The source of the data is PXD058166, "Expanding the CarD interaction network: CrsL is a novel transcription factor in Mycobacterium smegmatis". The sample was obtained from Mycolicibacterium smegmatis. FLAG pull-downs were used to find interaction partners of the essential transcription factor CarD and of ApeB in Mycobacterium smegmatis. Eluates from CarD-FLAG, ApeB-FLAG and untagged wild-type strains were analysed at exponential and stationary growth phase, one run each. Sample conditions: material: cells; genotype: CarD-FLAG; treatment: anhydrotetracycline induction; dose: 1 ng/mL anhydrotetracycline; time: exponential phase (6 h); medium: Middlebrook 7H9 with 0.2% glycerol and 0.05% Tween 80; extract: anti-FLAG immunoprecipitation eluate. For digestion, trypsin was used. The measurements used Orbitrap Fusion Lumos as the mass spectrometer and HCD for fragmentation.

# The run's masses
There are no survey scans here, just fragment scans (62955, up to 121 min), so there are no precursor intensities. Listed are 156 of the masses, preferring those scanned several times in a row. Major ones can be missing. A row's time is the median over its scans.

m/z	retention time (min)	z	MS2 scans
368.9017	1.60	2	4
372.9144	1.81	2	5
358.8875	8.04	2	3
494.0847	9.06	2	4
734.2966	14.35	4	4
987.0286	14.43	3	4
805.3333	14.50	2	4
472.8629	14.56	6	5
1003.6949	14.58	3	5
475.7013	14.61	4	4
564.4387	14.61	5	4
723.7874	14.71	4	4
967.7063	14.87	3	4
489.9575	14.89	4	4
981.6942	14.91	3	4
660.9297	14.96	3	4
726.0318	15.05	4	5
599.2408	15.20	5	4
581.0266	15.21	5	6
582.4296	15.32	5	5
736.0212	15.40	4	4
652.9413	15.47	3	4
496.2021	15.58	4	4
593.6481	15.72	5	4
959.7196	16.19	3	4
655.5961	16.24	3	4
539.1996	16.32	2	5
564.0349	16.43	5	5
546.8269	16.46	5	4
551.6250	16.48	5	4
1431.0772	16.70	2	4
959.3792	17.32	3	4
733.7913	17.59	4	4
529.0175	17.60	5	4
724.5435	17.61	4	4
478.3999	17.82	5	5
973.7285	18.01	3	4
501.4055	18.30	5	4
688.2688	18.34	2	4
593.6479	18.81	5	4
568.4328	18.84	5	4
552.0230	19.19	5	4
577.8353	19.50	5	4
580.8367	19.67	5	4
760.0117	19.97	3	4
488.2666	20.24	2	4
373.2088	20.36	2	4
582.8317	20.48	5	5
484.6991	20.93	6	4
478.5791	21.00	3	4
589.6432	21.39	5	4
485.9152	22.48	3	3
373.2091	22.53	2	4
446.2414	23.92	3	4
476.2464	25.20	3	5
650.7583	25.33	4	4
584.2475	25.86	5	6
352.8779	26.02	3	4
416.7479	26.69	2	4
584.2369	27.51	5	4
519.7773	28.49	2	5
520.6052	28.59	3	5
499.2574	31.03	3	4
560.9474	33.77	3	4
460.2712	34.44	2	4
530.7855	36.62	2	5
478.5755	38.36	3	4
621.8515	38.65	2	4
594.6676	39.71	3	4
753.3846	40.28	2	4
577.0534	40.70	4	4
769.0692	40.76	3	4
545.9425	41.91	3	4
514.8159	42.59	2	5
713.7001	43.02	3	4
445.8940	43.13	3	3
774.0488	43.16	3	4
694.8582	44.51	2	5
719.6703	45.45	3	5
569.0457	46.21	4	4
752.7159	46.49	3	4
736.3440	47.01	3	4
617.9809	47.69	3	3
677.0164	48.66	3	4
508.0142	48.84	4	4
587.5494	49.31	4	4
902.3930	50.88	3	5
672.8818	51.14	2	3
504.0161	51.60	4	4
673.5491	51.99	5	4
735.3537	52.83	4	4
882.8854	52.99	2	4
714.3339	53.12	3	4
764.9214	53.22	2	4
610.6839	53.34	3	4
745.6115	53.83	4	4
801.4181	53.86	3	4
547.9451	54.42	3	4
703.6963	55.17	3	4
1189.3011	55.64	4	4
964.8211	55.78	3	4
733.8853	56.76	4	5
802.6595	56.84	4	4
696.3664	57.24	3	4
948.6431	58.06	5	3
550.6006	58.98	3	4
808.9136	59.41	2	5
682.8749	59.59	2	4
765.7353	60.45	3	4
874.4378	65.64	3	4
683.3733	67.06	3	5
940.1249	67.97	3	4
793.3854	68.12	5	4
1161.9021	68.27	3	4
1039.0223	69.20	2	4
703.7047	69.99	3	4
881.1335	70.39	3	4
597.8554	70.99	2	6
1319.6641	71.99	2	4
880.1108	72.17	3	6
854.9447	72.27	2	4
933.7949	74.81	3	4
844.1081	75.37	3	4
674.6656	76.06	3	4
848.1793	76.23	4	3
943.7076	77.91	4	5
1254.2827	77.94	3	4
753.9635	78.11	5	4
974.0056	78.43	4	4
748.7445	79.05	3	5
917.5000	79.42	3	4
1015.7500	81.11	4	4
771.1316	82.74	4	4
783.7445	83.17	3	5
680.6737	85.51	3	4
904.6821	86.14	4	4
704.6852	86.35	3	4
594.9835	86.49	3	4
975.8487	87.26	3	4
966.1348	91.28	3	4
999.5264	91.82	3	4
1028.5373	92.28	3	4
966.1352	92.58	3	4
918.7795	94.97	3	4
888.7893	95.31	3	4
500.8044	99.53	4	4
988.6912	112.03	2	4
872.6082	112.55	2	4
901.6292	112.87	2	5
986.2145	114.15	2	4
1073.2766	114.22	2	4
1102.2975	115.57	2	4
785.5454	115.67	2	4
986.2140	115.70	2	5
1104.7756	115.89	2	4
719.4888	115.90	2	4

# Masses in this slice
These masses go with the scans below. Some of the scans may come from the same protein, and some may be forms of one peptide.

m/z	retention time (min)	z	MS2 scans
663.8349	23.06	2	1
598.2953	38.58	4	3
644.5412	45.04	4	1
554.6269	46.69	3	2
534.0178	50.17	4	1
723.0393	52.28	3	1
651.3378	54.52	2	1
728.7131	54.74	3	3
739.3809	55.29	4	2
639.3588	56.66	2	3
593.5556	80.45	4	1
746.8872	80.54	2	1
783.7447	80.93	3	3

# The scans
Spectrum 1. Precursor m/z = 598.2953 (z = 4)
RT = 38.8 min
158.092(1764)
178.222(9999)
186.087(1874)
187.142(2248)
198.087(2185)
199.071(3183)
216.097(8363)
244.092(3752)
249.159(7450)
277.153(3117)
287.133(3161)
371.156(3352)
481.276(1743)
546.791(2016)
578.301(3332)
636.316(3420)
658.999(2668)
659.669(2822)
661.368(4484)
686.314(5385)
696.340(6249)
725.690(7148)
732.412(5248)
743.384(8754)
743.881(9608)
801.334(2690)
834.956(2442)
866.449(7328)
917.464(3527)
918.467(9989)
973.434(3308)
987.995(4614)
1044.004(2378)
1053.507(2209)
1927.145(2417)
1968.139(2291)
Labelled peaks: 198.09 (b2-H2O) | 199.07 (b2-NH3) | 216.10 (b2) | 244.09 (DGA internal) | 287.13 (b3) | 636.32 (y11²⁺) | 659.00 (y17³⁺) | 686.31 (y6) | 725.69 (y19³⁺) | 743.38 (y13²⁺) | 743.88 (y13²⁺ 13C) | 801.33 (y7) | 866.45 (y15²⁺) | 988.00 (y17²⁺) | 1044.00 (y18-NH3²⁺)
Interpretation: TNAENEFVTIKKDVDGAYM(+15.99)TK, probable
Source protein: Keratin, type II cytoskeletal 1 (KRT1, P04264, Homo sapiens) (or a close relative), a common contaminant

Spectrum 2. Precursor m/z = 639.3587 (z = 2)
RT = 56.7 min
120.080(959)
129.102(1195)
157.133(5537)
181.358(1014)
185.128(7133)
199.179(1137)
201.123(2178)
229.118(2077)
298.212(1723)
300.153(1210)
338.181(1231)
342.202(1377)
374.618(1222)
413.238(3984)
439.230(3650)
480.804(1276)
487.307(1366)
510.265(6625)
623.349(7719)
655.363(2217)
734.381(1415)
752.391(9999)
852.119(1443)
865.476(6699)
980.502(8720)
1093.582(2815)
Labelled peaks: 157.13 (a2) | 185.13 (b2) | 201.12 (LD-CO internal) | 229.12 (LD internal) | 298.21 (b3) | 300.15 (ALD internal) | 338.18 (y2) | 342.20 (LDL internal) | 413.24 (b4) | 439.23 (y3) | 510.27 (y4) | 623.35 (y5) | 655.36 (b6) | 734.38 (y6-H2O) | 752.39 (y6) | 865.48 (y7) | 980.50 (y8) | 1093.58 (y9)
Interpretation: LALDLEIATYR, possible / LALDIEIATYR, possible
The I/L forms fit the peaks equally well.
Source protein: Keratin, type II cytoskeletal 1 (KRT1, P04264, Homo sapiens) (or a close relative), a common contaminant

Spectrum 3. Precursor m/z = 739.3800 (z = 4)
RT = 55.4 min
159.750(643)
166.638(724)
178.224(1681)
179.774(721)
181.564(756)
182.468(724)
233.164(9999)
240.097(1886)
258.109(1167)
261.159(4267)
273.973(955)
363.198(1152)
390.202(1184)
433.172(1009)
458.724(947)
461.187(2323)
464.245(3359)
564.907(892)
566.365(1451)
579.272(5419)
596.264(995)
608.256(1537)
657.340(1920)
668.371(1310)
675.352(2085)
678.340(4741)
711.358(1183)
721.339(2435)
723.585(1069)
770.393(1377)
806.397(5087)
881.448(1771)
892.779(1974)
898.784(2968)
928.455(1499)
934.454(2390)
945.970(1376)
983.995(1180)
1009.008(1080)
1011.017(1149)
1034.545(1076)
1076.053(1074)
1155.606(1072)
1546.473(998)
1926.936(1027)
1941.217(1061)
Labelled peaks: 233.16 (a2) | 240.10 (EQ-H2O internal) | 258.11 (EQ internal) | 261.16 (b2) | 363.20 (y3) | 390.20 (b3) | 458.72 (y8-H2O²⁺) | 464.25 (y4) | 579.27 (y5) | 678.34 (y6) | 770.39 (y19³⁺) | 806.40 (y7) | 898.78 (y22³⁺) | 934.45 (y8) | 945.97 (b15-NH3²⁺) | 1011.02 (b16²⁺)
Interpretation: FLEQQNQVLQTKWELLQQVDTSTR, carrying a sodium ion in place of a proton (+21.982 Da) at an undetermined site, possible
Source protein: Keratin, type II cytoskeletal 1 (KRT1, P04264, Homo sapiens) (or a close relative), a common contaminant, if the peptide is right

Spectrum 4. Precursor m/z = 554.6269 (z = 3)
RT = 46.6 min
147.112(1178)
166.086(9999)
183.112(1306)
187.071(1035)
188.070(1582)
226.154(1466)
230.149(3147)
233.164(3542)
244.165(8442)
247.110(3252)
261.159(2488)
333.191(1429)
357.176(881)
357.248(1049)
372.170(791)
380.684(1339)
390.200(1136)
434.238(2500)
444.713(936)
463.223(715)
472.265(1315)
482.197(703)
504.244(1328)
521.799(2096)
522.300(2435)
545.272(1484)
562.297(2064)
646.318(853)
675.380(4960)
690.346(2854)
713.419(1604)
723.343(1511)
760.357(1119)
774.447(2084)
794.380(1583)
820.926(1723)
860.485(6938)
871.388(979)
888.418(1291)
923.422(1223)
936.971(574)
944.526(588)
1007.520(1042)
Labelled peaks: 233.16 (a2) | 261.16 (b2) | 333.19 (y2) | 390.20 (b3) | 434.24 (y3) | 545.27 (y4-NH3) | 562.30 (y4) | 646.32 (b5) | 675.38 (y5) | 760.36 (b6) | 774.45 (y6) | 871.39 (b7-NH3) | 888.42 (b7)
Interpretation: FLEQQNQVLQTKW, confident
Source protein: Keratin, type II cytoskeletal 1 (KRT1, P04264, Homo sapiens) (or a close relative), a common contaminant

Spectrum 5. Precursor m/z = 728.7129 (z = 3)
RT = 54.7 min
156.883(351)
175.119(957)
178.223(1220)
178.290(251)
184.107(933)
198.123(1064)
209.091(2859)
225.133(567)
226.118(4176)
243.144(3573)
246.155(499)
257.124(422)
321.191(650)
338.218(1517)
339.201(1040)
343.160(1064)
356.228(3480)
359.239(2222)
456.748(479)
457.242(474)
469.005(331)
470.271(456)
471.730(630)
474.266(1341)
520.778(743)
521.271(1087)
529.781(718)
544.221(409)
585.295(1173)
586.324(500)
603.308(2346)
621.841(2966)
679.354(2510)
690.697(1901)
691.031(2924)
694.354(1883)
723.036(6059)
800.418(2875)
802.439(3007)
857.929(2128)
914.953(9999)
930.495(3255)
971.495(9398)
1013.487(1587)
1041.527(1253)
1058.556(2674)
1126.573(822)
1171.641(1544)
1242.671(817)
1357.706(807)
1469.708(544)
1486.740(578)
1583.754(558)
Labelled peaks: 175.12 (y1) | 225.13 (b2-H2O) | 226.12 (b2-NH3) | 243.14 (b2) | 246.16 (y2) | 257.12 (QQ internal) | 338.22 (b3-H2O) | 339.20 (b3-NH3) | 343.16 (LND internal) | 356.23 (b3) | 359.24 (y3) | 456.75 (y8-H2O²⁺) | 457.24 (y4-NH3) | 470.27 (b4) | 471.73 (b8²⁺) | 474.27 (y4) | 520.78 (y9-H2O²⁺) | 521.27 (y9-NH3²⁺) | 529.78 (y9²⁺) | 585.30 (b5) | 586.32 (y10²⁺) | 603.31 (y5) | 621.84 (y11²⁺) | 679.35 (y12²⁺) | 690.70 (y18³⁺) | 691.03 (y18³⁺ 13C) | 723.04 (precursor-NH3³⁺) | 800.42 (y14²⁺) | 802.44 (y7) | 857.93 (y15²⁺) | 914.95 (y16²⁺) | 930.50 (y8) | 971.50 (y17²⁺) | 1013.49 (b9) | 1041.53 (y9-NH3) | 1058.56 (y9) | 1126.57 (b10) | 1171.64 (y10) | 1242.67 (y11) | 1357.71 (y12) | 1469.71 (y13-NH3) | 1486.74 (y13)
Interpretation: NKLNDLEDALQQAKEDLAR, confident
Source protein: Keratin, type II cytoskeletal 1 (KRT1, P04264, Homo sapiens) (or a close relative), a common contaminant

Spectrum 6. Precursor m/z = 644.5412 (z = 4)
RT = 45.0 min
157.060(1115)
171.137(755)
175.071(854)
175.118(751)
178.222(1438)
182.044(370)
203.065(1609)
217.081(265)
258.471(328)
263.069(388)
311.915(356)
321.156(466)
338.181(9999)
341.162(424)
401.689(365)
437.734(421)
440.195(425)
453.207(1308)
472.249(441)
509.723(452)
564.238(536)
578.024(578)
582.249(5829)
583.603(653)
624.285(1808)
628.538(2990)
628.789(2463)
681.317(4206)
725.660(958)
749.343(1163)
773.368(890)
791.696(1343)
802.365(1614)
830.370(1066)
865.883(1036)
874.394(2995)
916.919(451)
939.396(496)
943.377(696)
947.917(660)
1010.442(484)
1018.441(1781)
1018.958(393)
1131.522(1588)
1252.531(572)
Labelled peaks: 175.07 (a2) | 175.12 (y1) | 203.07 (b2) | 217.08 (SE internal) | 263.07 (DM(+15.99) internal) | 321.16 (y2-NH3) | 338.18 (y2) | 341.16 (y5²⁺) | 401.69 (b7²⁺) | 453.21 (y3) | 472.25 (SRLD internal) | 509.72 (b9²⁺) | 564.24 (y4-H2O) | 582.25 (y4) | 628.54 (precursor-CH4SO⁴⁺) | 628.79 (precursor-CH4SO⁴⁺ 13C) | 681.32 (y5) | 791.70 (y19³⁺) | 802.37 (b7) | 865.88 (b15-NH3²⁺) | 874.39 (b15²⁺) | 939.40 (b16-NH3²⁺) | 943.38 (y7) | 947.92 (b16²⁺) | 1018.44 (b9) | 1131.52 (b10)
Interpretation: SDQSRLDSELKNMQDM(+15.99)VEDYR, probable / SDQSRLDSELKNM(+15.99)QDMVEDYR, unlikely
The doubt is over which residue is modified.
Source protein: Keratin, type II cytoskeletal 1 (KRT1, P04264, Homo sapiens) (or a close relative), a common contaminant

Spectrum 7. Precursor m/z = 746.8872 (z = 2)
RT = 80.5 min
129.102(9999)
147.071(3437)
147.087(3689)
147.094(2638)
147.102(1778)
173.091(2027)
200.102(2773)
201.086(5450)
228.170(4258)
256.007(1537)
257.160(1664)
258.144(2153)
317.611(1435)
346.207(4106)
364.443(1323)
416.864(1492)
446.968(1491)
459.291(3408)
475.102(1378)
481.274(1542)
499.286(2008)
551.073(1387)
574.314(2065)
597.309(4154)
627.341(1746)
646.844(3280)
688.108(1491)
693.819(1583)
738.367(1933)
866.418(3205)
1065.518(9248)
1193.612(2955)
Labelled peaks: 129.10 (y1-H2O) | 173.09 (a2) | 200.10 (AQ internal) | 201.09 (b2) | 228.17 (VK internal) | 257.16 (y2-H2O) | 258.14 (y2-NH3) | 346.21 (y3) | 459.29 (y4) | 481.27 (b5-H2O) | 499.29 (b5) | 574.31 (y5) | 597.31 (y10²⁺) | 627.34 (b6) | 646.84 (y11²⁺) | 738.37 (precursor-NH3²⁺) | 866.42 (y7) | 1065.52 (y9) | 1193.61 (y10)
Interpretation: AEVKAQYEDIAQK, confident
Source protein: Keratin, type II cytoskeletal 1 (KRT1, P04264, Homo sapiens) (or a close relative), a common contaminant

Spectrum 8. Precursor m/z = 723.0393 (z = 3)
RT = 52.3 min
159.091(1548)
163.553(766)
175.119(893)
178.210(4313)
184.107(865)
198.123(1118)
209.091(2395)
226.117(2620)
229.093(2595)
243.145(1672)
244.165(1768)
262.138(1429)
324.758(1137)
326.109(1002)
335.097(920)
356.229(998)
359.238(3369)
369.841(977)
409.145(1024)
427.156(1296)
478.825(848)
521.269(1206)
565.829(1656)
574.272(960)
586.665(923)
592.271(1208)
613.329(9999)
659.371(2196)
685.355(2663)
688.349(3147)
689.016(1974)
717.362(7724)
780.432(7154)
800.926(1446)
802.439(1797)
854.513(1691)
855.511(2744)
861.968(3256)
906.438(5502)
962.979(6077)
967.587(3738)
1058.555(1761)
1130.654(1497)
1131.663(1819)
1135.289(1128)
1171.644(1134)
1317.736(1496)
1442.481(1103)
Labelled peaks: none made
Interpretation: no reliable match

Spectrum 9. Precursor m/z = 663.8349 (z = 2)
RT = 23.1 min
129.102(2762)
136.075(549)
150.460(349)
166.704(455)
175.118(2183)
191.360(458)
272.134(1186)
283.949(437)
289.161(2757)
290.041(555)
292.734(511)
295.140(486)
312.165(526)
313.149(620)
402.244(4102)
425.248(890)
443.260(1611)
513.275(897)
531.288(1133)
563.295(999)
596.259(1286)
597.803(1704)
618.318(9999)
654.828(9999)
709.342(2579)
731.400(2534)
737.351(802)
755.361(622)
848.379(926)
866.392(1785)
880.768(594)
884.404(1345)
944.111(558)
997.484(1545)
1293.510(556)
Labelled peaks: 175.12 (y1) | 272.13 (y2-NH3) | 289.16 (y2) | 312.17 (b3-H2O) | 313.15 (b3-NH3) | 402.24 (y3) | 425.25 (b4-H2O) | 443.26 (b4) | 513.28 (y4-H2O) | 531.29 (y4) | 563.30 (y9²⁺) | 596.26 (b5) | 597.80 (y10-H2O²⁺) | 618.32 (y5) | 654.83 (precursor-H2O²⁺) | 709.34 (b6) | 731.40 (y6) | 866.39 (y7-H2O) | 884.40 (y7) | 997.48 (y8)
Interpretation: NSKIEISELNR with an aluminium ion in place of three protons (+23.958 Da); the site is not settled, probable
Source protein: Keratin, type II cytoskeletal 1 (KRT1, P04264, Homo sapiens) (or a close relative), a common contaminant

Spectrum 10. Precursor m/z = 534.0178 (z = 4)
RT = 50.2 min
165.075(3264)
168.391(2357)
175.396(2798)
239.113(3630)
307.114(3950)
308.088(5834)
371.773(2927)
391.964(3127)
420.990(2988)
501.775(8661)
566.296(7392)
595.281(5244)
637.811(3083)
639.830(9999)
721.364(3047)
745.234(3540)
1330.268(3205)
Labelled peaks: 239.11 (b2) | 501.78 (y8²⁺) | 566.30 (y9²⁺) | 595.28 (b5) | 639.83 (y10²⁺) | 721.36 (y11²⁺)
Interpretation: THNLEPYFESFIN(-17.03)NLRR, unlikely / THNLEPYFESFINN(-17.03)LRR, unlikely
The doubt is over which residue is modified.
Source protein: Keratin, type II cytoskeletal 1 (KRT1, P04264, Homo sapiens) (or a close relative), a common contaminant, if the peptide is right

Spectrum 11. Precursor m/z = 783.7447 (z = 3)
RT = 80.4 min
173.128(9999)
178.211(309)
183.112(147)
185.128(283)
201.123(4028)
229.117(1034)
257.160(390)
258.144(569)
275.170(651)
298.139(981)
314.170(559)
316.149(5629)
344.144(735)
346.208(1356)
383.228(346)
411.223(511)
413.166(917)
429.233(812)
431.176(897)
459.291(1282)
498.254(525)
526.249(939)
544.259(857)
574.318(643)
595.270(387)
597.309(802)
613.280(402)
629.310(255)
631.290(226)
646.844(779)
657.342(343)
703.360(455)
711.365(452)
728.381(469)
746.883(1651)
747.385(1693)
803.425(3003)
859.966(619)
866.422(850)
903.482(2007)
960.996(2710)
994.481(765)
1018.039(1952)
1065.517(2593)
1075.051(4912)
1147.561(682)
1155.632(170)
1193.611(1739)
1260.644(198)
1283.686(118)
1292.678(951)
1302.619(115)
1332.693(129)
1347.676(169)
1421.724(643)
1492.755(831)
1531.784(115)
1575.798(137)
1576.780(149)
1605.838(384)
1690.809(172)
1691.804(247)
Against scan 7, this peptide measures about 856.45 Da heavier. Recurring here: that scan's y3, y4, y5, y7, y9, y10, y10²⁺ and y11²⁺.
Labelled peaks: 173.13 (a2) | 183.11 (b2-H2O) | 185.13 (IA internal) | 201.12 (b2) | 229.12 (LD internal) | 257.16 (y2-H2O) | 258.14 (y2-NH3) | 275.17 (y2) | 298.14 (b3-H2O) | 314.17 (IAE internal) | 316.15 (b3) | 344.14 (DLD internal) | 346.21 (y3) | 411.22 (b4-H2O) | 429.23 (b4) | 431.18 (DLDS internal) | 459.29 (y4) | 526.25 (b5-H2O) | 544.26 (b5) | 574.32 (y5) | 597.31 (y10²⁺) | 613.28 (b6-H2O) | 631.29 (b6) | 646.84 (y11²⁺) | 703.36 (y6) | 711.37 (y12²⁺) | 746.88 (y13²⁺) | 747.39 (y13²⁺ 13C) | 803.43 (y14²⁺) | 859.97 (y15²⁺) | 866.42 (y7) | 903.48 (y16²⁺) | 961.00 (y17²⁺) | 994.48 (y8) | 1065.52 (y9) | 1075.05 (y19²⁺) | 1193.61 (y10) | 1292.68 (y11) | 1421.72 (y12) | 1492.76 (y13) | 1605.84 (y14)
Interpretation: SLDLDSIIAEVKAQYEDIAQK, confident
Source protein: Keratin, type II cytoskeletal 1 (KRT1, P04264, Homo sapiens) (or a close relative), a common contaminant

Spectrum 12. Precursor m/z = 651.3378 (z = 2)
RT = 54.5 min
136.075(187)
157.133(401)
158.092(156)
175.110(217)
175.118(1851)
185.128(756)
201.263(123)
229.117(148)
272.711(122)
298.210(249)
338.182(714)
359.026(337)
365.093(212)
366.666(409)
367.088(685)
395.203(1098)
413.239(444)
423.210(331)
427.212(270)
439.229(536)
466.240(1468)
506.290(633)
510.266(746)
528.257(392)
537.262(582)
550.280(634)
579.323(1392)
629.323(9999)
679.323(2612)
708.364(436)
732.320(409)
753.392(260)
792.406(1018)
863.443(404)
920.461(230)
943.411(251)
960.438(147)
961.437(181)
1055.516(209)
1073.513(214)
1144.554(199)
Labelled peaks: 136.08 (immonium Y) | 157.13 (a2) | 158.09 (y1-NH3) | 175.12 (y1) | 185.13 (b2) | 298.21 (b3) | 338.18 (y2) | 439.23 (y3) | 510.27 (y4) | 550.28 (b5) | 679.32 (b6) | 792.41 (b7) | 863.44 (b8)
Interpretation: LALDLEIATYR plus an aluminium ion in place of three protons (+23.958 Da), site not determined, likely / LALDIEIATYR plus an aluminium ion in place of three protons (+23.958 Da), site not determined, unlikely
The I/L forms fit the peaks equally well.
Source protein: Keratin, type II cytoskeletal 1 (KRT1, P04264, Homo sapiens) (or a close relative), a common contaminant

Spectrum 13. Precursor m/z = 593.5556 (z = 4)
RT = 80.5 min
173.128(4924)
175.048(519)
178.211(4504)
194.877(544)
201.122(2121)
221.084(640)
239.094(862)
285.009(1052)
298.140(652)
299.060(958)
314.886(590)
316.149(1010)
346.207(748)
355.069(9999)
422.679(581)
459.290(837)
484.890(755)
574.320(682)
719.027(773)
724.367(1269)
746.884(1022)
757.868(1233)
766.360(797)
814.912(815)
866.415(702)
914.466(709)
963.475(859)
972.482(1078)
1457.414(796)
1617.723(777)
Labelled peaks: 173.13 (a2) | 201.12 (b2) | 298.14 (b3-H2O) | 316.15 (b3) | 346.21 (y3) | 459.29 (y4) | 574.32 (y5) | 724.37 (y19³⁺) | 757.87 (y13²⁺) | 866.42 (y7) | 914.47 (y16²⁺) | 963.48 (y17-NH3²⁺)
Interpretation: SLDLDSIIAEVKAQYEDIAQK with a sodium ion in place of a proton (+21.982 Da) (unlocalised), possible
Source protein: Keratin, type II cytoskeletal 1 (KRT1, P04264, Homo sapiens) (or a close relative), a common contaminant, if the peptide is right

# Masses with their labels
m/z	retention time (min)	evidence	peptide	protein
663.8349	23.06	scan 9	NSKIEISELNR with an aluminium ion in place of three protons (+23.958 Da); the site is not settled	KRT1 of Homo sapiens (or a close relative), a contaminant
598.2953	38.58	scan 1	TNAENEFVTIKKDVDGAYM(+15.99)TK	KRT1 of Homo sapiens (or a close relative), a contaminant
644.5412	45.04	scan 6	SDQSRLDSELKNMQDM(+15.99)VEDYR (site uncertain)	KRT1 of Homo sapiens (or a close relative), a contaminant
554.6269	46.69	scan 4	FLEQQNQVLQTKW	KRT1 of Homo sapiens (or a close relative), a contaminant
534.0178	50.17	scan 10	THNLEPYFESFIN(-17.03)NLRR (only a guess)	KRT1 of Homo sapiens (or a close relative), a contaminant, if the peptide is right
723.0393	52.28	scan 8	unknown	-
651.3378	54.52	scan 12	LALDLEIATYR plus an aluminium ion in place of three protons (+23.958 Da), site not determined (I or L uncertain)	KRT1 of Homo sapiens (or a close relative), a contaminant
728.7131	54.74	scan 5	NKLNDLEDALQQAKEDLAR	KRT1 of Homo sapiens (or a close relative), a contaminant
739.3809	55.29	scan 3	FLEQQNQVLQTKWELLQQVDTSTR with a sodium ion in place of a proton (+21.982 Da); the site is not settled (only a guess)	KRT1 of Homo sapiens (or a close relative), a contaminant, if the peptide is right
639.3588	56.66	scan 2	LALDLEIATYR (I or L uncertain)	KRT1 of Homo sapiens (or a close relative), a contaminant
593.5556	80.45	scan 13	SLDLDSIIAEVKAQYEDIAQK + a sodium ion in place of a proton (+21.982 Da) (site open) (only a guess)	KRT1 of Homo sapiens (or a close relative), a contaminant, if the peptide is right
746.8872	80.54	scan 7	AEVKAQYEDIAQK	KRT1 of Homo sapiens (or a close relative), a contaminant
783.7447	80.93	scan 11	SLDLDSIIAEVKAQYEDIAQK	KRT1 of Homo sapiens (or a close relative), a contaminant

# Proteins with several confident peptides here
- Scans 1, 2, 4, 5, 6, 7, 9, 11 and 12: 8 peptides of Keratin, type II cytoskeletal 1 (KRT1, P04264, Homo sapiens), a common contaminant. These scans cover residues 200-212, 247-267, 278-298, 344-364, 393-403, 442-460 and 473-483 of its 644 residues. Scans 3, 10 and 13 may belong here too.